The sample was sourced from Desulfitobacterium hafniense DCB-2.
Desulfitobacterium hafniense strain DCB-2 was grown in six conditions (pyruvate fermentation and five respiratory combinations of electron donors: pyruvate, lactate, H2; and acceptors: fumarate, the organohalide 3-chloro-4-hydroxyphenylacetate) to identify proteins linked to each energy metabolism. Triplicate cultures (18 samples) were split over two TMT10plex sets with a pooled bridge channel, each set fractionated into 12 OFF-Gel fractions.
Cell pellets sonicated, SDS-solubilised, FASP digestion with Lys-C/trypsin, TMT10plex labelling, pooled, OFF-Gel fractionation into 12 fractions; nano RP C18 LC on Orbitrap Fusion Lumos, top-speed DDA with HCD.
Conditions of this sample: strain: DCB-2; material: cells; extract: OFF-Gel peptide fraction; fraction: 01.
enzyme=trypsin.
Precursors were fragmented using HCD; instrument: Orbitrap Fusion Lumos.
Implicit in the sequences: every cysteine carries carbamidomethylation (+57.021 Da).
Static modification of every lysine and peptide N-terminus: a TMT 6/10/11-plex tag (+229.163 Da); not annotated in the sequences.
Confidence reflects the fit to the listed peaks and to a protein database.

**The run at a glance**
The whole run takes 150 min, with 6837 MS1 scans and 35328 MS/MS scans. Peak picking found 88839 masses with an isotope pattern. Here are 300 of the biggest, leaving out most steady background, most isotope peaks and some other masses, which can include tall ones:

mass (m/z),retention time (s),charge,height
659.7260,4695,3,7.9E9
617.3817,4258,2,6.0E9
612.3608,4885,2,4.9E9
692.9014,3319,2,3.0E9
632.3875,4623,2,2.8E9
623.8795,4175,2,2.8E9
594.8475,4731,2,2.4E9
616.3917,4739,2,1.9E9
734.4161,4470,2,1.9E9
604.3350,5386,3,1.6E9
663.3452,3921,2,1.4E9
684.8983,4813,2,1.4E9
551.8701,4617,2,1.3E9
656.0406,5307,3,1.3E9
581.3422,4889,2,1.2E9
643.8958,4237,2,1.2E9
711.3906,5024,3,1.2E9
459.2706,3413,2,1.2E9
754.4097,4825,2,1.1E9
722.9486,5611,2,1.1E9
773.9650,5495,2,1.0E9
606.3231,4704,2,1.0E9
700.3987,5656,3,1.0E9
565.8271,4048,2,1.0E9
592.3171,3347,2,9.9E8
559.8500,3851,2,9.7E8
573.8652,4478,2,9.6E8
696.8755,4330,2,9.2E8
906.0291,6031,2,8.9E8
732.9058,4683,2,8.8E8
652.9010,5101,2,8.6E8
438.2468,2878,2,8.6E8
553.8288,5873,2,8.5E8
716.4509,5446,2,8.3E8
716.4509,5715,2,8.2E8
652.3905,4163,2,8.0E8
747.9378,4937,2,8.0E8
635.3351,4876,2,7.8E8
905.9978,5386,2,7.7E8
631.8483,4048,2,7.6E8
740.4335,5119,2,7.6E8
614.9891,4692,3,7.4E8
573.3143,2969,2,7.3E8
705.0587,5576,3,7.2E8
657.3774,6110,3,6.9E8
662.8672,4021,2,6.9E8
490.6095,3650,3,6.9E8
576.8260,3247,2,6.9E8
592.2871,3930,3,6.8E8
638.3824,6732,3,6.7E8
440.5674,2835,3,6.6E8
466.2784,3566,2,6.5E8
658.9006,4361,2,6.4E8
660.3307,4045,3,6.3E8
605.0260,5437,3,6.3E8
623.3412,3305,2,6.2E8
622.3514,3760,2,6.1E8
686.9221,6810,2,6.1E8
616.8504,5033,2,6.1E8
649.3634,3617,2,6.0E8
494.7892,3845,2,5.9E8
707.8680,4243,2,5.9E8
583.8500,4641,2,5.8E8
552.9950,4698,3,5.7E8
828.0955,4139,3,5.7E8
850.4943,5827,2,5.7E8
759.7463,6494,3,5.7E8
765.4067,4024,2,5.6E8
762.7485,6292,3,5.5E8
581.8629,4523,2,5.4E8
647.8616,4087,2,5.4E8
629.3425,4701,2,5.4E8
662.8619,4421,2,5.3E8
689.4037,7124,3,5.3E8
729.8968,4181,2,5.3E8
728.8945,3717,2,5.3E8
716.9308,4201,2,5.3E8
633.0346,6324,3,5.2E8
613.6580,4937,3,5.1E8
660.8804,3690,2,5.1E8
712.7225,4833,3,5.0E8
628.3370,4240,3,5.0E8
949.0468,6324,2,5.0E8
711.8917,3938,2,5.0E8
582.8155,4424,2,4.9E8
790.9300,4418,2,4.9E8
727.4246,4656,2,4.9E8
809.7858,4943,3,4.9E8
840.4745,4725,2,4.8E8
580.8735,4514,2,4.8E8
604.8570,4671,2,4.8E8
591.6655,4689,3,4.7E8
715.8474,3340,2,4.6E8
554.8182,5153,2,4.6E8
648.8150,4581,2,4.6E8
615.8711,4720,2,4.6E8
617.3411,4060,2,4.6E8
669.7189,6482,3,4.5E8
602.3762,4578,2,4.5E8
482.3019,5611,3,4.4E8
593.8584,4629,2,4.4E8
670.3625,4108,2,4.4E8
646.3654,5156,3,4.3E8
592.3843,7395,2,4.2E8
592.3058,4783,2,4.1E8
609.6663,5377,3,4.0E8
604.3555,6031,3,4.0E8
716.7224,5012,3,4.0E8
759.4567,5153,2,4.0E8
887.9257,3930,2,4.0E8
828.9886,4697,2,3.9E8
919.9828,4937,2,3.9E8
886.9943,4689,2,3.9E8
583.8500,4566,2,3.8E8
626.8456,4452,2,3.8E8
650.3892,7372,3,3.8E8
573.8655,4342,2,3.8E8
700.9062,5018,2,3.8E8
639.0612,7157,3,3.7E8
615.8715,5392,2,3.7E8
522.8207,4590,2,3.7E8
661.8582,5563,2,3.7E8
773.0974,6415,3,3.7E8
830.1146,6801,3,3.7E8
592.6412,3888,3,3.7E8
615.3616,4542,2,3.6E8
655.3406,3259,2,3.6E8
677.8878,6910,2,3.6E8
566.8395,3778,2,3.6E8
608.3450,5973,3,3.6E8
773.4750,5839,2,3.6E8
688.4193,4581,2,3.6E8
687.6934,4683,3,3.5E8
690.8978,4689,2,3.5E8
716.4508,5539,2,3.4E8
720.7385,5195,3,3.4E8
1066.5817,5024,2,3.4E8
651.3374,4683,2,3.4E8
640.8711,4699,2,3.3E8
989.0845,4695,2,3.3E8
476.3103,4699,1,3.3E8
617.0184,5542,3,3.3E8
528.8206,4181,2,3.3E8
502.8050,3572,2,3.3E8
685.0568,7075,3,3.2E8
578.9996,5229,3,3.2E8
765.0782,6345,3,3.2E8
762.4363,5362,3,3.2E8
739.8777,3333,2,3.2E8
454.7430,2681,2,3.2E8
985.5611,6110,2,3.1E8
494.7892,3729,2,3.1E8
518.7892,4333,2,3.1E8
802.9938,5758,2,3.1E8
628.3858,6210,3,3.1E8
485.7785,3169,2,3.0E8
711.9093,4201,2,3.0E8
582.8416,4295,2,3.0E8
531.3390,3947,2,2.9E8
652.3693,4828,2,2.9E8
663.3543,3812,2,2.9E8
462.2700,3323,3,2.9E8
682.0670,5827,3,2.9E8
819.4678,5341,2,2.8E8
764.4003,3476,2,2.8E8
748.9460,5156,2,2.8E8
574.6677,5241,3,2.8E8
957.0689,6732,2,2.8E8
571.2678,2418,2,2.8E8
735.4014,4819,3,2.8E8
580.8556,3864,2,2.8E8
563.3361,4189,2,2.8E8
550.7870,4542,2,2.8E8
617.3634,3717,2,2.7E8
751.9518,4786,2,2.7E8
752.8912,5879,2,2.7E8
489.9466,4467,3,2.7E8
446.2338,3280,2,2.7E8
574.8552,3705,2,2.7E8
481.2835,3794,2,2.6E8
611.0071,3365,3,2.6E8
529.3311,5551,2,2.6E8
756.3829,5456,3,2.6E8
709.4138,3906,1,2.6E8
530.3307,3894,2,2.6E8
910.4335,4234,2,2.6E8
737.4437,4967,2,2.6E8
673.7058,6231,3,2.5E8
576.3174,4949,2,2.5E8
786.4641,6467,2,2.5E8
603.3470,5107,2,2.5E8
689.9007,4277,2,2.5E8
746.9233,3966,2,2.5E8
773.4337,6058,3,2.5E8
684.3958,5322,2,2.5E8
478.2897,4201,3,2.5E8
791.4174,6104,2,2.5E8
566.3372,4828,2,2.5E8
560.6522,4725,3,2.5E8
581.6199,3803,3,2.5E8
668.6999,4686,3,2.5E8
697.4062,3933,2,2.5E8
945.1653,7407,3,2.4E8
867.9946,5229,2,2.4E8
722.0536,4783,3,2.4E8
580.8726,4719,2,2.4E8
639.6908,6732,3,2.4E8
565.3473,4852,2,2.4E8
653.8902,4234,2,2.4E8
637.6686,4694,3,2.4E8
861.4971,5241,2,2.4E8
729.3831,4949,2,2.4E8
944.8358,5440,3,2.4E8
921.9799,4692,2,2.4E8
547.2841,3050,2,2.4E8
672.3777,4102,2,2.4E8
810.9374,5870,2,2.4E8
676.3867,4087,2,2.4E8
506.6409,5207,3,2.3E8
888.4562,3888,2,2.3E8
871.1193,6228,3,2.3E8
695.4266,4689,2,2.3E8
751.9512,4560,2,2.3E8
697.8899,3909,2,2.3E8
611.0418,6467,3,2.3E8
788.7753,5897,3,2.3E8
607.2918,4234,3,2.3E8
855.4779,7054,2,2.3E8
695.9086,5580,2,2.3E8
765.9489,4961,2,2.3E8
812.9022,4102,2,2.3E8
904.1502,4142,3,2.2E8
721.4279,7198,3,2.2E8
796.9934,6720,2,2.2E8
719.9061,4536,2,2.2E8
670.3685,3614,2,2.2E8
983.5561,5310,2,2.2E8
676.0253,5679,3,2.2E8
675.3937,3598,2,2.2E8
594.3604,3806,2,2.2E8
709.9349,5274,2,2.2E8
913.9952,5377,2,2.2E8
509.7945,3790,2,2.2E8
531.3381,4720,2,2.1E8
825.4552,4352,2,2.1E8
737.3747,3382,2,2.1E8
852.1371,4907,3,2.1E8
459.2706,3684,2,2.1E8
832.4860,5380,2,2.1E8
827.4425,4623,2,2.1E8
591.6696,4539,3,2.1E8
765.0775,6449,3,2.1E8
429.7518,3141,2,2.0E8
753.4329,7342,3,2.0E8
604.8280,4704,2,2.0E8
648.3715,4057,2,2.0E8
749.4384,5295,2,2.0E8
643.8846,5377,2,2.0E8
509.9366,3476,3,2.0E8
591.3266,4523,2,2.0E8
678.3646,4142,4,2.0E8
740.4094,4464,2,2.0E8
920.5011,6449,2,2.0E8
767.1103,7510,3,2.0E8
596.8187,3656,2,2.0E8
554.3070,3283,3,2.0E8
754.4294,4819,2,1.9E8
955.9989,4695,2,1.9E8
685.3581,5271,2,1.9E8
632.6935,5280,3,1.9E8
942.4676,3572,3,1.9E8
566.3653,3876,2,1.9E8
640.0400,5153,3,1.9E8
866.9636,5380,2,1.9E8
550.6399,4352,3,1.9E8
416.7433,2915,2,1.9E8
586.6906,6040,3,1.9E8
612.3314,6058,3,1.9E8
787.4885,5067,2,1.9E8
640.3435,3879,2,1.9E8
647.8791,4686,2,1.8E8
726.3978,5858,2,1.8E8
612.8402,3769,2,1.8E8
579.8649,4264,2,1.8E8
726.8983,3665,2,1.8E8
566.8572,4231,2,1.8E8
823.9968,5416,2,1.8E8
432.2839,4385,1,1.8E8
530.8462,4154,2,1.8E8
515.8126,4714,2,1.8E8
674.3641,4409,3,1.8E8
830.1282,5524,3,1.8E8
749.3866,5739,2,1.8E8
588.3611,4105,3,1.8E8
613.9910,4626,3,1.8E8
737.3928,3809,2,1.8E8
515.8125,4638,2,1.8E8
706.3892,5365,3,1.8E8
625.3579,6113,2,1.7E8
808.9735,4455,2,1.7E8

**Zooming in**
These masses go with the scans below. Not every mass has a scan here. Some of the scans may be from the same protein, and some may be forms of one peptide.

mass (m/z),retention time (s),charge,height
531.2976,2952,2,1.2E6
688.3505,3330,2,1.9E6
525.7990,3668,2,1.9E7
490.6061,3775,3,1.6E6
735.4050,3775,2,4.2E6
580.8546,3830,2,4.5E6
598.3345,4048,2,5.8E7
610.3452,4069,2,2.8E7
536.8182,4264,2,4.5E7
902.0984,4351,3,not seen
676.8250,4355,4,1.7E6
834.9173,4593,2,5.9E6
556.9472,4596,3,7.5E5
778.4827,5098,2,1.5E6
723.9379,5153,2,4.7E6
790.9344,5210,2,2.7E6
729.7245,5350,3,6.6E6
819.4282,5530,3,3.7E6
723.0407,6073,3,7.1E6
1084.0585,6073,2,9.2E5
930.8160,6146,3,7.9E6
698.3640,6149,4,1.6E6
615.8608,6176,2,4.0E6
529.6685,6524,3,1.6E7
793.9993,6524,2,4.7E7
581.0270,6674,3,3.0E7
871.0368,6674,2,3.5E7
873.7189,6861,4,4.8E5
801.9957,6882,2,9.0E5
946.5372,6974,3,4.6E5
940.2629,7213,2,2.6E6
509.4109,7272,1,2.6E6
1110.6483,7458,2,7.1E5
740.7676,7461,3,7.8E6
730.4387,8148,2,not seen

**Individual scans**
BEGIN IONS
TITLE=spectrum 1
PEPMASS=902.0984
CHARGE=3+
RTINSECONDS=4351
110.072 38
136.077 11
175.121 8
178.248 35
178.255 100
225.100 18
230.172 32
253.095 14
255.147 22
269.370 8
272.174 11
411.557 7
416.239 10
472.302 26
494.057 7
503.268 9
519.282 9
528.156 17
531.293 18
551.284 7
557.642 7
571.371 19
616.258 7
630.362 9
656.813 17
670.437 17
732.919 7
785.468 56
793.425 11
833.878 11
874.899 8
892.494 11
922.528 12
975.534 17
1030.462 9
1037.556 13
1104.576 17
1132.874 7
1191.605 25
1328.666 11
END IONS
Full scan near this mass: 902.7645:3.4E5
Match: IEVVDHDCDHSEM[Oxidation]VYVGTTPR
Assignment confidence: high, 99%
Source protein: Uncharacterized protein (Dhaf_1524, B8FP51)
Fragment matches:
785.468 b5+
110.072 Imm-H
230.172 tag ion
472.302 b2+
1191.605 y11-CH4SO+
255.147 y2-NH3+
571.371 b3+
531.293 y5+
225.100 int HS
670.437 b4+
656.813 b9++
1104.576 y10-CH4SO+
975.534 y9-CH4SO+
528.156 int DHDC
253.095 int DH
1037.556 b7+
922.528 b6+
793.425 y7+
136.077 Imm-Y
272.174 y2+
892.494 y8+
1328.666 y12-CH4SO+
630.362 y6+
519.282 b7++
175.121 y1+

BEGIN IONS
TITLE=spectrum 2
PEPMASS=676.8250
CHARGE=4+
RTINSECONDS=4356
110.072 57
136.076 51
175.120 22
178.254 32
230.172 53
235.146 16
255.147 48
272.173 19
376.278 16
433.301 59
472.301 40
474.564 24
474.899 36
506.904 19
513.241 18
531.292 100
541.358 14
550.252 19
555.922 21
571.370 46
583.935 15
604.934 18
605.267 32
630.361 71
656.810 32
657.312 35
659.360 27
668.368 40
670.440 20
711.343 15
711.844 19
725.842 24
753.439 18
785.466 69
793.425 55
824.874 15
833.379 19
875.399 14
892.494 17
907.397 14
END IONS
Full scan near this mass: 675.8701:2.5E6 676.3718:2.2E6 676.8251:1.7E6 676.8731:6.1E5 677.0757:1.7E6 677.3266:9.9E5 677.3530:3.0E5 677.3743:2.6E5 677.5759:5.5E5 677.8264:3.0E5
The same neutral mass as scan 1, at another charge and at about the same time. The peaks in common include that scan's b5+, b9++, y1+, y2+, y5+, y6+, y7+ and y8+.
Match: IEVVDHDCDHSEM[Oxidation]VYVGTTPR
Assignment confidence: high, 99%
Source protein: Uncharacterized protein (Dhaf_1524, B8FP51)
Fragment matches:
531.292 y5+
630.361 y6+
785.466 b5+
110.072 Imm-H
793.425 y7+
230.172 tag ion
136.076 Imm-Y
255.147 y2-NH3+
571.370 b3+
472.301 b2+
657.312 b9++ 13C
656.810 b9++
605.267 b13+++ 13C
175.120 y1+
555.922 b12+++
670.440 b4+
272.173 y2+
833.379 b12++
604.934 b13+++
892.494 y8+

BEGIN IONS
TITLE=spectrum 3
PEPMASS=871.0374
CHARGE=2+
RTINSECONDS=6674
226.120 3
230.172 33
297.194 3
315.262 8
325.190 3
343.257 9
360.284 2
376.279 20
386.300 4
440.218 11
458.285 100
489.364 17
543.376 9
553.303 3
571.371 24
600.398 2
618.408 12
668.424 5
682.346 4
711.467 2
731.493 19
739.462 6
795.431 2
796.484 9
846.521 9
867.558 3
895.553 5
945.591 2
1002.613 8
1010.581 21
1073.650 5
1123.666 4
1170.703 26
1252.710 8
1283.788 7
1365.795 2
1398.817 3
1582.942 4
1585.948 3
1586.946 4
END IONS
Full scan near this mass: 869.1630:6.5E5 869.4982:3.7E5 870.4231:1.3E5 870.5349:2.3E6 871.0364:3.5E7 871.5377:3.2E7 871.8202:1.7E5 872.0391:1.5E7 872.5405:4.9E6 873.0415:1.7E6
Match: LDLPAGVDIEIK
Assignment confidence: high, 99%
Source protein: Small ribosomal subunit protein uS10 (rpsJ, B8G1W5)
Fragment matches:
458.285 b2+
230.172 tag ion
1170.703 y9+
571.371 b3+
1010.581 b8+
376.279 y1+
731.493 y4+
489.364 y2+
618.408 y3+
440.218 int PAGVD
796.484 b6+
846.521 y5+
343.257 b1+
543.376 a3+
1002.613 y7+
315.262 a1+
1252.710 b10+
1283.788 y10+
739.462 b5+
668.424 b4+
1073.650 y8+
895.553 b7+
1123.666 b9+
1398.817 y11+
226.120 int PAG
553.303 int PAGVDI
325.190 int PAGV
867.558 a7+
711.467 a5+
945.591 y6+
1365.795 b11+
600.398 y3-H2O+

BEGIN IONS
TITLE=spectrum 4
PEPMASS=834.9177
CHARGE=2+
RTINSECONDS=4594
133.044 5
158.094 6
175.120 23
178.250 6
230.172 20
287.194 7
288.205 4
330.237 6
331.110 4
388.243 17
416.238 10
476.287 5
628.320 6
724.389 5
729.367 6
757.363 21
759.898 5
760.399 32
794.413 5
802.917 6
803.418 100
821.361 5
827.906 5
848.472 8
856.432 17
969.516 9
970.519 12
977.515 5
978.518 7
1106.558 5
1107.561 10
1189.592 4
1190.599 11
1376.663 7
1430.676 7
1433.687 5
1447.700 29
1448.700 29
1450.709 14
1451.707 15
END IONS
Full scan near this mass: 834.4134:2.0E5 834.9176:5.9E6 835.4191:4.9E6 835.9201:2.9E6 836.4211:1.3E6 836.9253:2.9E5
Match: GEM[Oxidation]EEVLCSTLR
Assignment confidence: high, 99%
Source protein: Branched-chain-amino-acid aminotransferase (ilvE, B8FU94)
Fragment matches:
175.120 y1+
757.363 b5-CH4SO+
230.172 tag ion
388.243 a2+
856.432 b6-CH4SO+
416.238 b2+
969.516 b7-CH4SO+
848.472 y7+
287.194 b1+
158.094 y1-NH3+
628.320 b4-CH4SO+
802.917 parent-CH4SO++
977.515 y8+
821.361 b5+
133.044 Imm-C(cam)
476.287 y4+
1106.558 y9+
288.205 y2+
1189.592 y10-CH4SO+

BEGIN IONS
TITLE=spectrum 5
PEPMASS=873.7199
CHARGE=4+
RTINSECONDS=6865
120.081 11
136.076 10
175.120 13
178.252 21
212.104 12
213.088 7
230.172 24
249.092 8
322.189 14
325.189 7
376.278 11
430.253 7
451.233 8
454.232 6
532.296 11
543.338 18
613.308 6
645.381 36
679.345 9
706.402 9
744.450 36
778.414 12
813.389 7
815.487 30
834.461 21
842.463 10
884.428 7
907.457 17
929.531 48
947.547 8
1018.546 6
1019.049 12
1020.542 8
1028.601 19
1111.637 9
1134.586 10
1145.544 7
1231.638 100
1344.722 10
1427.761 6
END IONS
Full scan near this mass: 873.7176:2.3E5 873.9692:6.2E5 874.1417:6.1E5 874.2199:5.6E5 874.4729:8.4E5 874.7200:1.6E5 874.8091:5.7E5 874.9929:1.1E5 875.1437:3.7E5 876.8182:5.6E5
Match: EAIYQIFENEKPDVIVNFAAESHVDR
Assignment confidence: fairly high, 90%
Source protein: dTDP-glucose 4,6-dehydratase (Dhaf_4468, B8FVR9)
Fragment matches:
929.531 b6-H2O+
230.172 tag ion
834.461 b5+
543.338 b3+
175.120 y1+
1019.049 b13++ 13C
120.081 Imm-F
136.076 Imm-Y
706.402 b4+
679.345 y12++
947.547 b6+
430.253 b2+
884.428 y8+
813.389 y7+
1145.544 y10+
613.308 y5+
1018.546 b13++

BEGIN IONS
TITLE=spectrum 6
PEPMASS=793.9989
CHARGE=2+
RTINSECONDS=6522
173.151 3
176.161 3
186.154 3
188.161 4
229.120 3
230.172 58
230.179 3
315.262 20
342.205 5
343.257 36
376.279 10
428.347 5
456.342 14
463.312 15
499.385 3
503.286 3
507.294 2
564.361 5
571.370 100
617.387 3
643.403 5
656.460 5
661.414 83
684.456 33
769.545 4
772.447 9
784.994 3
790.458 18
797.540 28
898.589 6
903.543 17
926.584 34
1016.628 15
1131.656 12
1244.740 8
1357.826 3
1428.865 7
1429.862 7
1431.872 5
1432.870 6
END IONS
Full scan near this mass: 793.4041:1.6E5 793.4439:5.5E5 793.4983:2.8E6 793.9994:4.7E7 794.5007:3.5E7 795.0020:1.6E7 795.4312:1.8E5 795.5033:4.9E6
Match: LIDILEPTSK
Assignment confidence: high, 99%
Source protein: Small ribosomal subunit protein uS10 (rpsJ, B8G1W5)
Fragment matches:
571.370 b3+
661.414 y4+
230.172 tag ion
343.257 b1+
926.584 b6+
684.456 b4+
797.540 b5+
315.262 a1+
790.458 y5+
903.543 y6+
463.312 y2+
1016.628 y7+
456.342 b2+
1131.656 y8+
376.279 y1+
772.447 y5-H2O+
1244.740 y9+
898.589 a6+
656.460 a4+
564.361 y3+
342.205 int IDI
643.403 y4-H2O+
428.347 a2+
769.545 a5+
229.120 int ID
784.994 parent-H2O++

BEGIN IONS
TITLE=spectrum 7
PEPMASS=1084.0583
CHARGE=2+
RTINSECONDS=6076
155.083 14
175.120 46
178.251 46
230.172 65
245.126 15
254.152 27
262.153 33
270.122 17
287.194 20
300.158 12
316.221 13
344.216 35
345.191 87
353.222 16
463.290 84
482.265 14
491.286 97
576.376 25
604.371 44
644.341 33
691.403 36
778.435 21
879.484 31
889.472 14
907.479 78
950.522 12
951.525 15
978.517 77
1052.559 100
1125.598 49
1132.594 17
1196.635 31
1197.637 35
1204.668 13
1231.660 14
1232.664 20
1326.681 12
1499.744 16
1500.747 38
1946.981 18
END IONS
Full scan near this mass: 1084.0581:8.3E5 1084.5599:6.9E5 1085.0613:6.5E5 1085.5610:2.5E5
Match: GGFISSEAPGVVEALDM[Oxidation]SR
Assignment confidence: high, 99%
Source protein: Nickel-dependent hydrogenase large subunit (Dhaf_3270, B8G2D8)
Fragment matches:
491.286 b3+
345.191 y3-CH4SO+
463.290 a3+
907.479 b7+
978.517 b8+
230.172 tag ion
1125.598 y11-CH4SO+
175.120 y1+
604.371 b4+
691.403 b5+
344.216 b2+
1197.637 y12-CH4SO+ 13C
644.341 y6-CH4SO+
262.153 y2+
1196.635 y12-CH4SO+
879.484 a7+
254.152 int PGV
576.376 a4+
778.435 b6+
1232.664 b11+ 13C
287.194 b1+
1132.594 b10+
1499.744 y15-CH4SO+
353.222 int PGVV
245.126 y2-NH3+
155.083 int PG
1231.660 b11+
889.472 b7-H2O+
482.265 int PGVVE
316.221 a2+
950.522 a8+
300.158 int VEA

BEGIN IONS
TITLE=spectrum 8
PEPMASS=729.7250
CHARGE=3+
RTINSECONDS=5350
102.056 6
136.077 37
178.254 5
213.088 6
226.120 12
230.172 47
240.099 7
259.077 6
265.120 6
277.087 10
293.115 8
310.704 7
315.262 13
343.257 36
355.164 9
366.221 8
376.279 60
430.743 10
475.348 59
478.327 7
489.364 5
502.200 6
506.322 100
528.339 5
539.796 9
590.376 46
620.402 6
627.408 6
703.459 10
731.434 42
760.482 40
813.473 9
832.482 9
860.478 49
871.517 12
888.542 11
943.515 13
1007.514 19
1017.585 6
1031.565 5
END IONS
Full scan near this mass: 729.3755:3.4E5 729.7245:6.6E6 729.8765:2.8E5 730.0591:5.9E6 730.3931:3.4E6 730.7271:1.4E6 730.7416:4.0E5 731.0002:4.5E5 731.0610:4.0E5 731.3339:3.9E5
Match: IYPQEM[Oxidation]YEQGLDVK
Assignment confidence: high, 99%
Source protein: Branched-chain-amino-acid aminotransferase (ilvE, B8FU94)
Fragment matches:
506.322 b2+
376.279 y1+
475.348 y2+
860.478 b5+
230.172 tag ion
590.376 y3+
731.434 b4+
760.482 y5+
136.077 Imm-Y
343.257 b1+
1007.514 b6+
943.515 b6-CH4SO+
315.262 a1+
226.120 int PQ
871.517 y6-NH3+
888.542 y6+
703.459 y4+
277.087 int EM[Oxidation]
832.482 a5+
355.164 int PQE
293.115 int YE
478.327 a2+
502.200 int PQEM[Oxidation]
259.077 int EM[Oxidation]-H2O
265.120 int YE-CO
102.056 Imm-E
1017.585 y7+

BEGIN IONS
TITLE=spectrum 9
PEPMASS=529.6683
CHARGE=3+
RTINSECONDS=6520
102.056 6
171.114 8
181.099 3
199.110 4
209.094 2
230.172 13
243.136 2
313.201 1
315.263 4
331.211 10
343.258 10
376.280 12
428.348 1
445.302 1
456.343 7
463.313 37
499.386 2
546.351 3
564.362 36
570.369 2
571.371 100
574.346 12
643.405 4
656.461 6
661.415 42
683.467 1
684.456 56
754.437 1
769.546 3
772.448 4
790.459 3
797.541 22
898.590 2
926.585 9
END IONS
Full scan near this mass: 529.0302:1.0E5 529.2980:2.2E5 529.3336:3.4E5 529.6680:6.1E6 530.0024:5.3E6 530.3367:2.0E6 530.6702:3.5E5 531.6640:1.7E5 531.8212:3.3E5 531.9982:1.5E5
The same neutral mass as scan 6, in a different charge state and at about the same time. Recurring here: scan 6's b4+, b5+, b6+, y1+, y2+, y3+, y4+ and y5+.
Match: LIDILEPTSK
Assignment confidence: high, 99%
Source protein: Small ribosomal subunit protein uS10 (rpsJ, B8G1W5)
Fragment matches:
571.371 b3+
684.456 b4+
661.415 y4+
463.313 y2+
564.362 y3+
797.541 b5+
230.172 tag ion
376.280 y1+
343.258 b1+
331.211 y4++
926.585 b6+
171.114 int PT-CO
456.343 b2+
102.056 Imm-E
656.461 a4+
199.110 int PT
772.448 y5-H2O+
643.405 y4-H2O+
315.263 a1+
546.351 y3-H2O+
769.546 a5+
181.099 int PT-H2O
790.459 y5+
898.590 a6+
243.136 int LE
445.302 y2-H2O+
428.348 a2+

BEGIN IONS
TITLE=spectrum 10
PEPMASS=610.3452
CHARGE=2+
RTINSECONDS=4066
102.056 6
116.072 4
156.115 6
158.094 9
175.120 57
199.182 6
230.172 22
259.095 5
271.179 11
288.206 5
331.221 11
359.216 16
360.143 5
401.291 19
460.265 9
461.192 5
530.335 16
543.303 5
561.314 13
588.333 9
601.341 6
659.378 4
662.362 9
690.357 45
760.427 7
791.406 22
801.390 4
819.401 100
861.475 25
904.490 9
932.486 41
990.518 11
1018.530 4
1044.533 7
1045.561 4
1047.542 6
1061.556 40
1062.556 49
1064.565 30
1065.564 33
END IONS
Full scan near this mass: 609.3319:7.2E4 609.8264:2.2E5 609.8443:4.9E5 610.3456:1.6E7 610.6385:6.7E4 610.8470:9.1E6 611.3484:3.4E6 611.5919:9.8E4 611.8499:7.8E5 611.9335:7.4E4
Match: ETTEELIR
Assignment confidence: high, 99%
Source protein: Flagellar FlbD family protein (Dhaf_4145, B8FTR1)
Fragment matches:
819.401 b5+
175.120 y1+
690.357 b4+
932.486 b6+
861.475 y7+
230.172 tag ion
791.406 a5+
401.291 y3+
359.216 b1+
530.335 y4+
561.314 b3+
271.179 y2-NH3+
331.221 a1+
158.094 y1-NH3+
662.362 a4+
460.265 b2+
904.490 a6+
760.427 y6+
102.056 Imm-E
601.341 parent-H2O++
288.206 y2+
461.192 int TTEE
543.303 b3-H2O+
259.095 int EE
360.143 int TEE
1045.561 b7+
659.378 y5+
801.390 b5-H2O+

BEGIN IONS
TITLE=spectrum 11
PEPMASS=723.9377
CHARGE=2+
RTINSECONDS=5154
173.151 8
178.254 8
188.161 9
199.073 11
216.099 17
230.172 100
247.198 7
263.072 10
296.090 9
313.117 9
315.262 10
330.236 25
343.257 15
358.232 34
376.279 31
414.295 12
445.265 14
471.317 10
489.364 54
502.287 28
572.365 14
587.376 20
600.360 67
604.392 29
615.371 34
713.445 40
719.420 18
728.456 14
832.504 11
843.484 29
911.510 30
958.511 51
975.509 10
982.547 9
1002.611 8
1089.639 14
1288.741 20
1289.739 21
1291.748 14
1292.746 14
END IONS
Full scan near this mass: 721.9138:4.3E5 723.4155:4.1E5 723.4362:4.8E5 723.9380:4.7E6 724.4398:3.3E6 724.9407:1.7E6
Match: QSGLIDDLK
Assignment confidence: high, 99%
Source protein: TsaA-like domain-containing protein (Dhaf_2238, B8FSQ9)
Fragment matches:
230.172 tag ion
489.364 y2+
958.511 b7+
615.371 b4+
358.232 b1+
376.279 y1+
843.484 b6+
604.392 y3+
502.287 b3+
330.236 a1+
587.376 a4+
719.420 y4+
1089.639 y8+
728.456 b5+
445.265 b2+
832.504 y5+
1002.611 y7+

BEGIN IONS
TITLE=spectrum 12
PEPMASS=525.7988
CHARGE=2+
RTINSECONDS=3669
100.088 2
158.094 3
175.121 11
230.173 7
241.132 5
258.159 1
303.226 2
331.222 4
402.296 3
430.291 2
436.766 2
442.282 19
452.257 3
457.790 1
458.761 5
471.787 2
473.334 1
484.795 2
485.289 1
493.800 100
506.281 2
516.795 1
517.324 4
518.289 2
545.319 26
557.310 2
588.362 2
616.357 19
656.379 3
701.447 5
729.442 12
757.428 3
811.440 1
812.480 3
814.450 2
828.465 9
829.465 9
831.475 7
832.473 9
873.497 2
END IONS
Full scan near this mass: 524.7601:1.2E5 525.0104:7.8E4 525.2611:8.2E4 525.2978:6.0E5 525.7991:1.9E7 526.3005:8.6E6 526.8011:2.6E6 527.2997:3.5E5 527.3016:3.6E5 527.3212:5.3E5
Match: TVDALM[Oxidation]R
Assignment confidence: high, 99%
Source protein: Small ribosomal subunit protein uS10 (rpsJ, B8G1W5)
Fragment matches:
493.800 parent-CH4SO++
545.319 b3+
442.282 y4-CH4SO+
616.357 b4+
729.442 b5+
175.121 y1+
230.173 tag ion
701.447 a5+
517.324 a3+
331.222 b1+
158.094 y1-NH3+
656.379 y6-CH4SO+
402.296 a2+
812.480 b6-CH4SO+
430.291 b2+
506.281 y4+
557.310 y5-CH4SO+
303.226 a1+
588.362 a4+
258.159 y2-CH4SO+
516.795 parent-H2O++

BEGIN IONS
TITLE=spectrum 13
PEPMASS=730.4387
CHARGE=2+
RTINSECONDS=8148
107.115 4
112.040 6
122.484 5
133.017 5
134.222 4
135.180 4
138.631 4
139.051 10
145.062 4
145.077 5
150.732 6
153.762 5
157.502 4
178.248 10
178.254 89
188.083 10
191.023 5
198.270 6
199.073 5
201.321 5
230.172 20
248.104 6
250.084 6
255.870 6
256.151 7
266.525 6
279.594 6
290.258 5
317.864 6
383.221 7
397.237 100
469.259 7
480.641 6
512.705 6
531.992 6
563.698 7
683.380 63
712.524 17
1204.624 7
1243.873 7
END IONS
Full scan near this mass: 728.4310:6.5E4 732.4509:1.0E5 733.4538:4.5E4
Match: none found

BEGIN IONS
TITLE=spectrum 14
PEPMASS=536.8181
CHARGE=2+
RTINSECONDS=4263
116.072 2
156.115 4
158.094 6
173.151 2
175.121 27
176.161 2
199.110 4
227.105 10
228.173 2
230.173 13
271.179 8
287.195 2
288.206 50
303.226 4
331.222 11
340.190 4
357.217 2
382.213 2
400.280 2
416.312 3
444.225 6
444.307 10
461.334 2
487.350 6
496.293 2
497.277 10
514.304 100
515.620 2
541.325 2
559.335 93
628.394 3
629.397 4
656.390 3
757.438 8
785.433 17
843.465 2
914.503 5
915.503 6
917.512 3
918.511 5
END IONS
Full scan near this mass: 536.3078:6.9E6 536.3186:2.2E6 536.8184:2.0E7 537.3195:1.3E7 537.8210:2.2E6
Match: TLDPELR
Assignment confidence: high, 99%
Source protein: Uncharacterized protein (Dhaf_1524, B8FP51)
Fragment matches:
514.304 y4+
559.335 b3+
288.206 y2+
175.121 y1+
785.433 b5+
230.173 tag ion
331.222 b1+
444.307 b2+
227.105 int PE
497.277 y4-NH3+
271.179 y2-NH3+
757.438 a5+
158.094 y1-NH3+
303.226 a1+
199.110 int PE-CO
340.190 int PEL
416.312 a2+
656.390 b4+
628.394 a4+
496.293 y4-H2O+
541.325 b3-H2O+

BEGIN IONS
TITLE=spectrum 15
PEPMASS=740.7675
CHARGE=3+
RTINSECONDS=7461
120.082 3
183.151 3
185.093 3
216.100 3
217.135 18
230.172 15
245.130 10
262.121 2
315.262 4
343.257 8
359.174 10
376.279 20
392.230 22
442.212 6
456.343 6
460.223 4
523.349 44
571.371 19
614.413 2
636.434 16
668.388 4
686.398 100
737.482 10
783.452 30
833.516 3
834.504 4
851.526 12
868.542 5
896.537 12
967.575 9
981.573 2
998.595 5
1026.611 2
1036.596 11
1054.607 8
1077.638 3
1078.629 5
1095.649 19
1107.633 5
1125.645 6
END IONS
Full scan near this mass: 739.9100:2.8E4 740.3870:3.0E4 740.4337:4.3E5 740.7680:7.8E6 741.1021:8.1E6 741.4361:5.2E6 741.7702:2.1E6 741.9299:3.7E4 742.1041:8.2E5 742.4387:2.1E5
Match: ILDDPIASAPFNTLFK
Assignment confidence: high, 99%
Source protein: Uncharacterized protein (Dhaf_1524, B8FP51)
Fragment matches:
686.398 b4+
523.349 y2+
783.452 b5+
376.279 y1+
1095.649 y7+
571.371 b3+
217.135 int PF-CO
636.434 y3+
230.172 tag ion
851.526 y5+
896.537 b6+
1036.596 b8-H2O+
737.482 y4+
359.174 int PFN
245.130 int PF
967.575 b7+
343.257 b1+
1054.607 b8+
456.343 b2+
1125.645 b9+
1107.633 b9-H2O+
868.542 a6+
998.595 y6+
1078.629 y7-NH3+
668.388 b4-H2O+
315.262 a1+
460.223 int PFNT
834.504 y5-NH3+
216.100 int NT
833.516 y5-H2O+
120.082 Imm-F
1077.638 y7-H2O+
1026.611 a8+
981.573 y6-NH3+
262.121 int FN

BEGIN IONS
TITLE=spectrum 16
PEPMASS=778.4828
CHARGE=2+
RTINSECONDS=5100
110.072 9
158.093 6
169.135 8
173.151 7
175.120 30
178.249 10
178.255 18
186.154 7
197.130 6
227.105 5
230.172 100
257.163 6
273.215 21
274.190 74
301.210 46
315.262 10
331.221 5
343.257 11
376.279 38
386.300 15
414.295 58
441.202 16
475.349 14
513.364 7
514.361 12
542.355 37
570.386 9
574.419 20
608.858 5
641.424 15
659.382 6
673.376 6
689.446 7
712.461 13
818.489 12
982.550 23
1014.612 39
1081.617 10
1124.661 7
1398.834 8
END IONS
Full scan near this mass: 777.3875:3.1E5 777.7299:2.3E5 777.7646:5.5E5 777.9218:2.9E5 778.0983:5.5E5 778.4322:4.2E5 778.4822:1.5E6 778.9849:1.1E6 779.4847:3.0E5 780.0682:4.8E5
Match: AIQPVEDVVK
Assignment confidence: high, 99%
Source protein: Uncharacterized protein (Dhaf_1524, B8FP51)
Fragment matches:
230.172 tag ion
414.295 b2+
301.210 b1+
1014.612 y7+
376.279 y1+
542.355 b3+
982.550 b7+
273.215 a1+
574.419 y3+
441.202 int PVED
386.300 a2+
475.349 y2+
514.361 a3+
818.489 y5+
1081.617 b8+
169.135 int PV-CO
1124.661 y8-H2O+
689.446 y4+
197.130 int PV

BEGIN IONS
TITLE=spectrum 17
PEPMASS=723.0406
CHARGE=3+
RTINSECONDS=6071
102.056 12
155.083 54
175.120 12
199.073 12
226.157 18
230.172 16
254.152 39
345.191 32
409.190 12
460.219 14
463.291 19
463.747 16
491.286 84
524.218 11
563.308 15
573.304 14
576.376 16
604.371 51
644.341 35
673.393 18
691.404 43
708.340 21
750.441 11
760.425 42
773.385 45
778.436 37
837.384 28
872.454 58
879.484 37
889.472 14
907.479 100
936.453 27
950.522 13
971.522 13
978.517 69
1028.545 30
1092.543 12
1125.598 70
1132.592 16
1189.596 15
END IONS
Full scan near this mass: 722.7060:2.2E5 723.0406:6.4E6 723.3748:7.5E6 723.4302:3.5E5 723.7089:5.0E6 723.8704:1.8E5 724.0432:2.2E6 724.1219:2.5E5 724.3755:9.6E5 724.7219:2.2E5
Same neutral mass as scan 7, in a different charge state and at about the same time. Recurring here: scan 7's b3+, b4+, b5+, b6+, b7+, b8+, b10+ and y1+.
Match: GGFISSEAPGVVEALDM[Oxidation]SR
Assignment confidence: high, 99%
Source protein: Nickel-dependent hydrogenase large subunit (Dhaf_3270, B8G2D8)
Fragment matches:
907.479 b7+
491.286 b3+
1125.598 y11-CH4SO+
978.517 b8+
872.454 y8-CH4SO+
155.083 int PG
604.371 b4+
773.385 y7-CH4SO+
691.404 b5+
760.425 b6-H2O+
254.152 int PGV
879.484 a7+
778.436 b6+
644.341 y6-CH4SO+
345.191 y3-CH4SO+
1028.545 y10-CH4SO+
837.384 y7+
936.453 y8+
708.340 y6+
463.291 a3+
673.393 b5-H2O+
1132.592 b10+
576.376 a4+
230.172 tag ion
1189.596 y11+
889.472 b7-H2O+
573.304 y5-CH4SO+
460.219 y8-NH3++
950.522 a8+
971.522 y9-CH4SO+
1092.543 y10+
409.190 y3+
102.056 Imm-E
175.120 y1+
750.441 a6+
524.218 y4+

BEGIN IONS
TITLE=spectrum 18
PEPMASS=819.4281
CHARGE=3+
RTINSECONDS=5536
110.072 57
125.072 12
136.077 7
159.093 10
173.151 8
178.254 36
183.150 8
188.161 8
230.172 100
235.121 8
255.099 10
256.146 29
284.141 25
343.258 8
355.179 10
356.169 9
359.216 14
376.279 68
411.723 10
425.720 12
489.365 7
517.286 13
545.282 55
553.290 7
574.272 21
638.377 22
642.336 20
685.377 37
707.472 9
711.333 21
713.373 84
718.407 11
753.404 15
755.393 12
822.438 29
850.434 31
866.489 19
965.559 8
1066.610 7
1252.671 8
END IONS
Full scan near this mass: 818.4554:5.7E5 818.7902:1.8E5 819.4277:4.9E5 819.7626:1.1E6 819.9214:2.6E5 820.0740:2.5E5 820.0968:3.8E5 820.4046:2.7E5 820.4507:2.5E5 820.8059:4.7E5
Match: EGEPAHPWAGETVIDFDK
Assignment confidence: high, 99%
Source protein: Nickel-dependent hydrogenase large subunit (Dhaf_3270, B8G2D8)
Fragment matches:
230.172 tag ion
713.373 b5+
376.279 y1+
110.072 Imm-H
545.282 b3+
685.377 a5+
850.434 b6+
256.146 int PW-CO
822.438 a6+
284.141 int PW
638.377 y3+
642.336 b4+
866.489 y5+
753.404 y4+
359.216 b1+
517.286 a3+
755.393 y11++
425.720 b6++
159.093 Imm-W
355.179 int PWA
1252.671 y9+
235.121 int HP
965.559 y6+
1066.610 y7+

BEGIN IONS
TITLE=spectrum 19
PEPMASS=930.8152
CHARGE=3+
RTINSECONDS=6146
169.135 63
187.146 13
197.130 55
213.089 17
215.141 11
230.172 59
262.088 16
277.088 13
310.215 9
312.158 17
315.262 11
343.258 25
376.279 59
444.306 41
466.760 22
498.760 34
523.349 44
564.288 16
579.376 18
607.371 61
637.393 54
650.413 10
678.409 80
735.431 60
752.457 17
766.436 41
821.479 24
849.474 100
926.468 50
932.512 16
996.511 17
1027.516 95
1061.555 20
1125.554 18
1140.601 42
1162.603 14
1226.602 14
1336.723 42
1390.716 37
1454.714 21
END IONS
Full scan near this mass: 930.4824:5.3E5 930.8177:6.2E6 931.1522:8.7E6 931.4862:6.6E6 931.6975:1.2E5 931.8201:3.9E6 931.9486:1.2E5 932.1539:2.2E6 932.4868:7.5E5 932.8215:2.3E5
Match: LTYAGNM[Oxidation]ETLDPVITCENFK
Assignment confidence: high, 99%
Source protein: dTDP-glucose 4,6-dehydratase (Dhaf_4468, B8FVR9)
Fragment matches:
849.474 b6+
1027.516 y6+
678.409 b4+
169.135 int PV-CO
607.371 b3+
735.431 b5+
230.172 tag ion
376.279 y1+
197.130 int PV
637.393 y3+
926.468 y5+
523.349 y2+
1336.723 y9+
1140.601 y7+
444.306 b2+
766.436 y4+
1390.716 b11-CH4SO+
343.258 b1+
821.479 a6+
1454.714 b11+
1061.555 b8-CH4SO+
1125.554 b8+
579.376 a3+
213.089 int DP
996.511 b7+
312.158 int DPV
932.512 b7-CH4SO+
262.088 int NM[Oxidation]
1226.602 b9+
1162.603 b9-CH4SO+
277.088 int M[Oxidation]E
187.146 int TL-CO
315.262 a1+
215.141 int TL
650.413 a4+
310.215 int PVI

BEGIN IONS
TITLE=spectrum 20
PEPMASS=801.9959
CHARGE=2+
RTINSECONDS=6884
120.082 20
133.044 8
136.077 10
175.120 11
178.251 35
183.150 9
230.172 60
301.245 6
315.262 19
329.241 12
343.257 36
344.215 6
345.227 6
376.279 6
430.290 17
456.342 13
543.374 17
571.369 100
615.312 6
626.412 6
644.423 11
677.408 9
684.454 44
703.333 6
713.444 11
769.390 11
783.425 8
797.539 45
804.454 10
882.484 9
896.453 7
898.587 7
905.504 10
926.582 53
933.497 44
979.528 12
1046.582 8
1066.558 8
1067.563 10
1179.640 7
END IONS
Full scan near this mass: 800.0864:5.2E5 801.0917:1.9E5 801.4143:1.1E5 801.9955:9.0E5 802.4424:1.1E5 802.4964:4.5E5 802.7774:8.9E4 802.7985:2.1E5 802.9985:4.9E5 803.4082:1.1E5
Compared with scan 6, this peptide measures about 15.99 Da heavier. The peaks in common include that scan's b1+, b2+, b3+, b4+, b5+, b6+ and y1+. Shifted by that mass: scan 6's y4+ to 677.408.
Match: LIDILEP[Oxidation]TSK
Assignment confidence: medium, 70%
Source protein: Small ribosomal subunit protein uS10 (rpsJ, B8G1W5), if the peptide is right
Fragment matches:
571.369 b3+
230.172 tag ion
926.582 b6+
797.539 b5+
684.454 b4+
343.257 b1+
315.262 a1+
543.374 a3+
456.342 b2+
677.408 y4+
898.587 a6+
376.279 y1+

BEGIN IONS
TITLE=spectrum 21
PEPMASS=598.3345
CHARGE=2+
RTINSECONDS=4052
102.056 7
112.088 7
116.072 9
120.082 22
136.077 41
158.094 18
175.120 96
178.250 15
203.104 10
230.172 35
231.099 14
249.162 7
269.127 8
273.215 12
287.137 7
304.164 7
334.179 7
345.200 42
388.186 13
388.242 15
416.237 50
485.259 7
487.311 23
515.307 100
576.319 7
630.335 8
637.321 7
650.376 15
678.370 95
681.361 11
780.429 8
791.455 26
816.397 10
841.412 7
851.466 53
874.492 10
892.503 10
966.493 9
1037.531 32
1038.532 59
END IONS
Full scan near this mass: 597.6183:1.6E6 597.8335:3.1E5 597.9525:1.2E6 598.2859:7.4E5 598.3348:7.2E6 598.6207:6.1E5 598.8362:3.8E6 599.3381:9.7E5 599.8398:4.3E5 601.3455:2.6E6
Match: DAVYITER
Assignment confidence: high, 99%
Source protein: Nickel-dependent hydrogenase large subunit (Dhaf_3270, B8G2D8)
Fragment matches:
515.307 b3+
175.120 y1+
678.370 b4+
851.466 y7+
416.237 b2+
345.200 b1+
136.077 Imm-Y
230.172 tag ion
791.455 b5+
487.311 a3+
158.094 y1-NH3+
388.242 a2+
650.376 a4+
231.099 int TE
388.186 y3-NH3+
681.361 y5+
874.492 b6-H2O+
892.503 b6+
203.104 int TE-CO
780.429 y6+
287.137 y2-NH3+
304.164 y2+
334.179 int AVY
112.088 Imm-R-NH3
102.056 Imm-E

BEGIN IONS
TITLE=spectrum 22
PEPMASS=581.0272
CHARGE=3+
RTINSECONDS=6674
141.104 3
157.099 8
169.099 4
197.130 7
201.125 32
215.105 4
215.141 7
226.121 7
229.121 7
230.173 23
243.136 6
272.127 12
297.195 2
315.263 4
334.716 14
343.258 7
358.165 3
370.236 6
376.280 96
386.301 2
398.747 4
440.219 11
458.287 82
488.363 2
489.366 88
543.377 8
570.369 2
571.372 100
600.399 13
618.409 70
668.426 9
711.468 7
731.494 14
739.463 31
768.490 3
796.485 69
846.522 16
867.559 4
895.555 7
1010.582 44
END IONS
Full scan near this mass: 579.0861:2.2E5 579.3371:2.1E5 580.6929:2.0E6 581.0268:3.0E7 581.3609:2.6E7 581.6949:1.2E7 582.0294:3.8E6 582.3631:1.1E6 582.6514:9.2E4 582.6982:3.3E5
The same neutral mass as scan 3, at another charge and at about the same time. The peaks in common include scan 3's b6+, b7+, b8+, y1+, y2+, y3+, y4+ and y5+.
Match: LDLPAGVDIEIK
Assignment confidence: high, 99%
Source protein: Small ribosomal subunit protein uS10 (rpsJ, B8G1W5)
Fragment matches:
571.372 b3+
376.280 y1+
489.366 y2+
458.287 b2+
618.409 y3+
796.485 b6+
1010.582 b8+
201.125 int DL-CO
739.463 b5+
230.173 tag ion
846.522 y5+
731.494 y4+
600.399 y3-H2O+
272.127 int GVD
440.219 int PAGVD
668.426 b4+
543.377 a3+
157.099 int GV
215.141 int IE-CO
711.468 a5+
229.121 int DL
895.555 b7+
343.258 b1+
226.121 int PAG
243.136 int IE
215.105 int VD
867.559 a7+
169.099 int PA
315.263 a1+
768.490 a6+
358.165 int DIE
141.104 int PA-CO

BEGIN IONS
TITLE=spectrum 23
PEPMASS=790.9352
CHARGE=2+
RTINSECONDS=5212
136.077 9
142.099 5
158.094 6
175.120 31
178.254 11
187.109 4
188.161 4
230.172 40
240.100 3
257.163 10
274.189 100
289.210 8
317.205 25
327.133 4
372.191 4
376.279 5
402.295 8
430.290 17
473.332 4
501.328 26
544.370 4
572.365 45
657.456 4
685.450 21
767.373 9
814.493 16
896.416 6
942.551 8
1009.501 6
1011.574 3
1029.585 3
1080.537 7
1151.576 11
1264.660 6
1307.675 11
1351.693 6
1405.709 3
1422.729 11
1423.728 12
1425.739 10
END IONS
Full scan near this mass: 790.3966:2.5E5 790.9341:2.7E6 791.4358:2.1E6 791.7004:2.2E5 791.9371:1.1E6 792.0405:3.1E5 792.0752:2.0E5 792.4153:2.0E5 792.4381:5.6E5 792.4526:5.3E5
Match: SLAAIEQSYDVR
Assignment confidence: high, 99%
Source protein: 2,3-bisphosphoglycerate-independent phosphoglycerate mutase (gpmI, B8FXW0)
Fragment matches:
274.189 y2+
572.365 b4+
230.172 tag ion
175.120 y1+
501.328 b3+
317.205 b1+
685.450 b5+
430.290 b2+
814.493 b6+
1307.675 b10+
1151.576 y10+
257.163 y2-NH3+
767.373 y6+
136.077 Imm-Y
289.210 a1+
402.295 a2+
942.551 b7+
1080.537 y9+
158.094 y1-NH3+
1264.660 y11+
1009.501 y8+
896.416 y7+
372.191 y3-NH3+
657.456 a5+
473.332 a3+
544.370 a4+
1011.574 b8-H2O+
1029.585 b8+

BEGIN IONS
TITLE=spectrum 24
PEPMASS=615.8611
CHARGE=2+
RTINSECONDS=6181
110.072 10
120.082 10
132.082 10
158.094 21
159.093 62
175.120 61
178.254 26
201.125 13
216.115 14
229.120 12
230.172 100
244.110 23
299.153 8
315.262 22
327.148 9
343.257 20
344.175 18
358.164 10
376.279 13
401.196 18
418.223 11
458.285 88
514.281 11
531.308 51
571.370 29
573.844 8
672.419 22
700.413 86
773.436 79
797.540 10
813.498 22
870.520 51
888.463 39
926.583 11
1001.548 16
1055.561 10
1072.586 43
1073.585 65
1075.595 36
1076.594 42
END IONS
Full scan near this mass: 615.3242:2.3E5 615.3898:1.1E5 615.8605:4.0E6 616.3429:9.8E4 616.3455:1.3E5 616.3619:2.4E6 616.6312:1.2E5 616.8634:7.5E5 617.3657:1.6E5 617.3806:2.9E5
Match: IDIELGWR
Assignment confidence: high, 99%
Source protein: dTDP-glucose 4,6-dehydratase (Dhaf_4468, B8FVR9)
Fragment matches:
230.172 tag ion
458.285 b2+
700.413 b4+
773.436 y6+
159.093 Imm-W
175.120 y1+
870.520 b6+
531.308 y4+
888.463 y7+
571.370 b3+
244.110 int GW
672.419 a4+
813.498 b5+
315.262 a1+
158.094 y1-NH3+
343.257 b1+
344.175 y2-NH3+
401.196 y3-NH3+
216.115 int GW-CO
201.125 int DI-CO
229.120 int DI
514.281 y4-NH3+
418.223 y3+
358.164 int DIE

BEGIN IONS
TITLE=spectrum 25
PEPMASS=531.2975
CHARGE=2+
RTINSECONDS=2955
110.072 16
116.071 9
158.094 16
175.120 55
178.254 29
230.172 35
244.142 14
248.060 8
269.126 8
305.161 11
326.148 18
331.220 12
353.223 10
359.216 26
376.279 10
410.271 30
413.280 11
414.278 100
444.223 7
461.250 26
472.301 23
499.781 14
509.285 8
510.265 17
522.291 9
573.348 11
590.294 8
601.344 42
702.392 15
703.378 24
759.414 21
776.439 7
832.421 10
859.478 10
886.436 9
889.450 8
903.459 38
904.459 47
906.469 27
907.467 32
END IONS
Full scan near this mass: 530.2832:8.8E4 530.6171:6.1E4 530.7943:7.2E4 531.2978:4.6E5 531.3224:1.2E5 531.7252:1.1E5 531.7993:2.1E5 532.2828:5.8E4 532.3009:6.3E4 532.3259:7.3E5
Match: ELETGQR
Assignment confidence: high, 99%
Source protein: Uncharacterized protein (Dhaf_4104, B8FTM1)
Fragment matches:
175.120 y1+
601.344 b3+
230.172 tag ion
359.216 b1+
461.250 y4+
703.378 y6+
472.301 b2+
759.414 b5+
158.094 y1-NH3+
702.392 b4+
331.220 a1+
573.348 a3+
522.291 parent-H2O++
590.294 y5+
444.223 y4-NH3+

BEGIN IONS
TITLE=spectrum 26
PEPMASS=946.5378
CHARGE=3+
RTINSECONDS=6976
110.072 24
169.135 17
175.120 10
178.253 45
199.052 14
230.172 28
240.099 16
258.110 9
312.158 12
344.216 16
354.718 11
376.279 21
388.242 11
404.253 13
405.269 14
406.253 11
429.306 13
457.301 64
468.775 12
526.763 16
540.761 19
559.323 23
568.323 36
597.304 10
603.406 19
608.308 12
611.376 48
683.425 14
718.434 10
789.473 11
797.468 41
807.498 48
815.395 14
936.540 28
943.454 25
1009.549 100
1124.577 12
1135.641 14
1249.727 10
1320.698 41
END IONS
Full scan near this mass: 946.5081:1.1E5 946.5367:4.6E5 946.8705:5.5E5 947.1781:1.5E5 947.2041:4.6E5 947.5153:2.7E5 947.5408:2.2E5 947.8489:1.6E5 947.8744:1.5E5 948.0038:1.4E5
Match: NIPGPVEQALIGVPVDPDNPVNVVR
Assignment confidence: high, 99%
Source protein: Nickel-dependent hydrogenase large subunit (Dhaf_3270, B8G2D8)
Fragment matches:
1009.549 y9+
457.301 b2+
611.376 b4+
807.498 b6+
797.468 y7+
1320.698 y12+
936.540 b7+
230.172 tag ion
344.216 b1+
240.099 int EQ-H2O
1135.641 b9+
683.425 y6+
429.306 a2+
608.308 int PGPVEQ
312.158 int PVD
1124.577 y10+
175.120 y1+
258.110 int EQ

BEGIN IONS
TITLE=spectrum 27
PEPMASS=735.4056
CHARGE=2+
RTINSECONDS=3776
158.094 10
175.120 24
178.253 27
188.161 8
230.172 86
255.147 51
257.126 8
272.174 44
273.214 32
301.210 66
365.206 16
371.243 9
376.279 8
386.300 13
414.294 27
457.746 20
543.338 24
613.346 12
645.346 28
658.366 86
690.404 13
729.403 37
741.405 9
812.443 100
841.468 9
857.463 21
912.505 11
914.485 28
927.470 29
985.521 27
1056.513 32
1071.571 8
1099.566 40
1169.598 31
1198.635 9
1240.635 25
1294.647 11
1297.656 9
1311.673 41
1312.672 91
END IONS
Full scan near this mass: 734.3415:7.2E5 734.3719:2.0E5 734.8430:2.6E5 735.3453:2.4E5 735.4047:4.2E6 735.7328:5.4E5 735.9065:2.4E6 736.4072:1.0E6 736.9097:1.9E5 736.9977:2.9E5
Match: AIEDAQGANVPR
Assignment confidence: high, 99%
Source protein: Nickel-dependent hydrogenase large subunit (Dhaf_3270, B8G2D8)
Fragment matches:
812.443 y8+
230.172 tag ion
658.366 b4+
301.210 b1+
255.147 y2-NH3+
272.174 y2+
1099.566 b9+
729.403 b5+
273.214 a1+
1056.513 y10+
1169.598 y11+
927.470 y9+
914.485 b7+
414.294 b2+
985.521 b8+
175.120 y1+
543.338 b3+
857.463 b6+
386.300 a2+
613.346 y6+
158.094 y1-NH3+
1198.635 b10+
741.405 y7+
371.243 y3+
1071.571 a9+
257.126 int AQG

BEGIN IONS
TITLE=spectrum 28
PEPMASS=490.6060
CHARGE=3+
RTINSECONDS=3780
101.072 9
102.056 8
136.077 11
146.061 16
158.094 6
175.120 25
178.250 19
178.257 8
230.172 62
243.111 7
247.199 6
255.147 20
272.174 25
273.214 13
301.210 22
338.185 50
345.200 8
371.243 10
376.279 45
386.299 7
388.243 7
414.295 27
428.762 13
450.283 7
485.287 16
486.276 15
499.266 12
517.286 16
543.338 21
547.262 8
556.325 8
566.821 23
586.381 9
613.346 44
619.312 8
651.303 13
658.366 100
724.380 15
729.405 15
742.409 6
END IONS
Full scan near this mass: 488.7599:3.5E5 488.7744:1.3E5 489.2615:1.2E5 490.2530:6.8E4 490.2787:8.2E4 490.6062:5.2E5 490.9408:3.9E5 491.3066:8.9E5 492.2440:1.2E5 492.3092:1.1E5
Same neutral mass as scan 27, at another charge and at about the same time. Recurring here: that scan's b2+, b3+, b4+, b5+, y1+, y2+, y3+ and y6+.
Match: AIEDAQGANVPR
Assignment confidence: high, 99%
Source protein: Nickel-dependent hydrogenase large subunit (Dhaf_3270, B8G2D8)
Fragment matches:
658.366 b4+
230.172 tag ion
613.346 y6+
414.295 b2+
175.120 y1+
272.174 y2+
301.210 b1+
543.338 b3+
255.147 y2-NH3+
485.287 y4+
729.405 b5+
724.380 y7-NH3+
273.214 a1+
371.243 y3+
101.072 Imm-Q
556.325 y5+
102.056 Imm-E
243.111 int GAN
386.299 a2+
158.094 y1-NH3+

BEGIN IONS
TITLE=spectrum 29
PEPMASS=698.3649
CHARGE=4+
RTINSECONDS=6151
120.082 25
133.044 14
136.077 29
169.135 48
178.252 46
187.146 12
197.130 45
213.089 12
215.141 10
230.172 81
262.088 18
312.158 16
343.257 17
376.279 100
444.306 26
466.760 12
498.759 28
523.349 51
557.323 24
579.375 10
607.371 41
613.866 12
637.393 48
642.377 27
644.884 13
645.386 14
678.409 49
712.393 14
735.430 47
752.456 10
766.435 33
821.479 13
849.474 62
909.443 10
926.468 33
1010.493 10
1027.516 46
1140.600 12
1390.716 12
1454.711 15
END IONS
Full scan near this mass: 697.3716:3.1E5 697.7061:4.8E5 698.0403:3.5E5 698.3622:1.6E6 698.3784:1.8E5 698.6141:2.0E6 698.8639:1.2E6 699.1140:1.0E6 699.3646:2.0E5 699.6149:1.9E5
Same neutral mass as scan 19, at another charge and at about the same time. Shared peaks include scan 19's b11+, y1+, y2+, y3+, y4+, y5+, y6+ and y7+.
Match: LTYAGNM[Oxidation]ETLDPVITCENFK
Assignment confidence: high, 99%
Source protein: dTDP-glucose 4,6-dehydratase (Dhaf_4468, B8FVR9)
Fragment matches:
376.279 y1+
230.172 tag ion
849.474 b6+
523.349 y2+
678.409 b4+
637.393 y3+
169.135 int PV-CO
735.430 b5+
1027.516 y6+
197.130 int PV
607.371 b3+
766.435 y4+
926.468 y5+
136.077 Imm-Y
444.306 b2+
120.082 Imm-F
262.088 int NM[Oxidation]
343.257 b1+
312.158 int DPV
1454.711 b11+
133.044 Imm-C(cam)
821.479 a6+
1390.716 b11-CH4SO+
1140.600 y7+
187.146 int TL-CO
213.089 int DP
215.141 int TL
1010.493 y6-NH3+
579.375 a3+
909.443 y5-NH3+

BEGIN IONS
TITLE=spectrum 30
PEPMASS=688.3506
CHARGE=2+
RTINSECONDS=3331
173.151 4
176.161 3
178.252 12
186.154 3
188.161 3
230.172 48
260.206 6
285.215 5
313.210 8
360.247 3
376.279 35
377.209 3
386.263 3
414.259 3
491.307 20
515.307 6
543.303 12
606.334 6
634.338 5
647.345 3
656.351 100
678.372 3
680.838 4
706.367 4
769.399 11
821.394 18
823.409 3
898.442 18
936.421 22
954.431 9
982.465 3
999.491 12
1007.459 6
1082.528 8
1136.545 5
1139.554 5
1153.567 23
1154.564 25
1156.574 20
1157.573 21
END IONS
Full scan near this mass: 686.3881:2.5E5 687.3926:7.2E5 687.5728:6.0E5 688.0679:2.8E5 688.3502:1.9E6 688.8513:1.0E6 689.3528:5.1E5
Match: M[Oxidation]TEYDDK
Assignment confidence: high, 99%
Source protein: 2,3-bisphosphoglycerate-independent phosphoglycerate mutase (gpmI, B8FXW0)
Fragment matches:
656.351 parent-CH4SO++
230.172 tag ion
376.279 y1+
936.421 b6-CH4SO+
491.307 y2+
898.442 y5+
821.394 b5-CH4SO+
543.303 b3-CH4SO+
999.491 y6+
769.399 y4+
606.334 y3+
706.367 b4-CH4SO+
414.259 b2-CH4SO+
377.209 b1+
982.465 y6-NH3+

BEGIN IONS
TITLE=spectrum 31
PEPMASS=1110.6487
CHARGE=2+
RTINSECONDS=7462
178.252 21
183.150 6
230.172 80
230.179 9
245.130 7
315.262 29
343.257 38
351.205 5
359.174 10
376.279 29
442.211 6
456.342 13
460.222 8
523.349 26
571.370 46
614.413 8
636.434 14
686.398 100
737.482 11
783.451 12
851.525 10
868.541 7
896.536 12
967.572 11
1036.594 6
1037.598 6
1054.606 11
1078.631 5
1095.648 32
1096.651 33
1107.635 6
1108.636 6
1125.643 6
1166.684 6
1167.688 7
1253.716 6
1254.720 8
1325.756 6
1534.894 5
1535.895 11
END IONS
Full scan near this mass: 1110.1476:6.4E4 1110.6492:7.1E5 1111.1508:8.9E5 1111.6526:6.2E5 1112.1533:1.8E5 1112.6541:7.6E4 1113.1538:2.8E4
The same neutral mass as scan 15, at another charge and at about the same time. The peaks in common include that scan's b8+, b9+, y1+, y2+, y3+, y4+, y5+ and y7+.
Match: ILDDPIASAPFNTLFK
Assignment confidence: high, 99%
Source protein: Uncharacterized protein (Dhaf_1524, B8FP51)
Fragment matches:
686.398 b4+
230.172 tag ion
571.370 b3+
343.257 b1+
1096.651 y7+ 13C
1095.648 y7+
315.262 a1+
376.279 y1+
523.349 y2+
636.434 y3+
456.342 b2+
896.536 b6+
783.451 b5+
967.572 b7+
1054.606 b8+
737.482 y4+
359.174 int PFN
851.525 y5+
460.222 int PFNT
1254.720 y9+ 13C
245.130 int PF
1167.688 y8+ 13C
868.541 a6+
1125.643 b9+
1037.598 b8-H2O+ 13C
1253.716 y9+
1108.636 b9-H2O+ 13C
1036.594 b8-H2O+
1107.635 b9-H2O+
1166.684 y8+
1078.631 y7-NH3+
1534.894 y12+

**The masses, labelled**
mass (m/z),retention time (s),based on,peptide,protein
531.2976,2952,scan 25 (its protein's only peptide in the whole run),ELETGQR,Uncharacterized protein (B8FTM1) (rests on one peptide)
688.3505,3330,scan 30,M[Oxidation]TEYDDK,gpmI
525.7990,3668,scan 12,TVDALM[Oxidation]R,rpsJ
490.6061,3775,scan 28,AIEDAQGANVPR,Nickel-dependent hydrogenase large subunit (B8G2D8)
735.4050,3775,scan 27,AIEDAQGANVPR,Nickel-dependent hydrogenase large subunit (B8G2D8)
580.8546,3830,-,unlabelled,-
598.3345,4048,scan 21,DAVYITER,Nickel-dependent hydrogenase large subunit (B8G2D8)
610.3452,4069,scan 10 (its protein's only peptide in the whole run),ETTEELIR,Flagellar FlbD family protein (B8FTR1) (rests on one peptide)
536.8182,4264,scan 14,TLDPELR,Uncharacterized protein (B8FP51)
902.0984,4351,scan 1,IEVVDHDCDHSEM[Oxidation]VYVGTTPR,Uncharacterized protein (B8FP51)
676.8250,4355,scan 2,IEVVDHDCDHSEM[Oxidation]VYVGTTPR,Uncharacterized protein (B8FP51)
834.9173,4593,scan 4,GEM[Oxidation]EEVLCSTLR,ilvE
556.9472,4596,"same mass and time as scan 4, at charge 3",GEM[Oxidation]EEVLCSTLR,ilvE
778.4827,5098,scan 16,AIQPVEDVVK,Uncharacterized protein (B8FP51)
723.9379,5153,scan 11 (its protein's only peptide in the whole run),QSGLIDDLK,TsaA-like domain-containing protein (B8FSQ9) (rests on one peptide)
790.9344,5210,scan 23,SLAAIEQSYDVR,gpmI
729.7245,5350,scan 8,IYPQEM[Oxidation]YEQGLDVK,ilvE
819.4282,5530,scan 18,EGEPAHPWAGETVIDFDK,Nickel-dependent hydrogenase large subunit (B8G2D8)
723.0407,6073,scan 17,GGFISSEAPGVVEALDM[Oxidation]SR,Nickel-dependent hydrogenase large subunit (B8G2D8)
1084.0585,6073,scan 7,GGFISSEAPGVVEALDM[Oxidation]SR,Nickel-dependent hydrogenase large subunit (B8G2D8)
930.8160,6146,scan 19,LTYAGNM[Oxidation]ETLDPVITCENFK,"dTDP-glucose 4,6-dehydratase (B8FVR9)"
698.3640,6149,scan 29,LTYAGNM[Oxidation]ETLDPVITCENFK,"dTDP-glucose 4,6-dehydratase (B8FVR9)"
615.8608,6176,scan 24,IDIELGWR,"dTDP-glucose 4,6-dehydratase (B8FVR9)"
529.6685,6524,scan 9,LIDILEPTSK,rpsJ
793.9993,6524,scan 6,LIDILEPTSK,rpsJ
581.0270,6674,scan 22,LDLPAGVDIEIK,rpsJ
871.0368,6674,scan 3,LDLPAGVDIEIK,rpsJ
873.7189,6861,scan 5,EAIYQIFENEKPDVIVNFAAESHVDR,"dTDP-glucose 4,6-dehydratase (B8FVR9)"
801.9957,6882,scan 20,LIDILEP[Oxidation]TSK (uncertain),"rpsJ, if the peptide is right"
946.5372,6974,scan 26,NIPGPVEQALIGVPVDPDNPVNVVR,Nickel-dependent hydrogenase large subunit (B8G2D8)
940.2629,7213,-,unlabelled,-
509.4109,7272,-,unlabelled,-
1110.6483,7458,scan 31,ILDDPIASAPFNTLFK,Uncharacterized protein (B8FP51)
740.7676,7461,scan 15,ILDDPIASAPFNTLFK,Uncharacterized protein (B8FP51)
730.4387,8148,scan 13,unlabelled,-

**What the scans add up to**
- Scans 1, 2, 14, 15, 16 and 31: 4 peptides of Uncharacterized protein (Dhaf_1524, B8FP51). These scans cover residues 31-40, 45-60, 128-148 and 343-349 of its 425 residues.
- Scans 3, 6, 9, 12 and 22: 3 peptides of Small ribosomal subunit protein uS10 (rpsJ, B8G1W5). These scans cover residues 73-101 of its 102 residues. Scan 20 may belong here too.
- Scans 4 and 8: 2 peptides of Branched-chain-amino-acid aminotransferase (ilvE, B8FU94). These scans cover residues 69-80 and 121-134 of its 293 residues.
- Scans 5, 19, 24 and 29: 3 peptides of dTDP-glucose 4,6-dehydratase (Dhaf_4468, B8FVR9). These scans cover residues 35-54, 64-89 and 288-295 of its 337 residues.
- Scans 7, 17, 18, 21, 26, 27 and 28: 5 peptides of Nickel-dependent hydrogenase large subunit (Dhaf_3270, B8G2D8). These scans cover residues 52-59, 75-86, 280-298, 310-327 and 467-491 of its 517 residues.
- Scans 23 and 30: 2 peptides of 2,3-bisphosphoglycerate-independent phosphoglycerate mutase (gpmI, B8FXW0). These scans cover residues 214-225 and 291-297 of its 511 residues.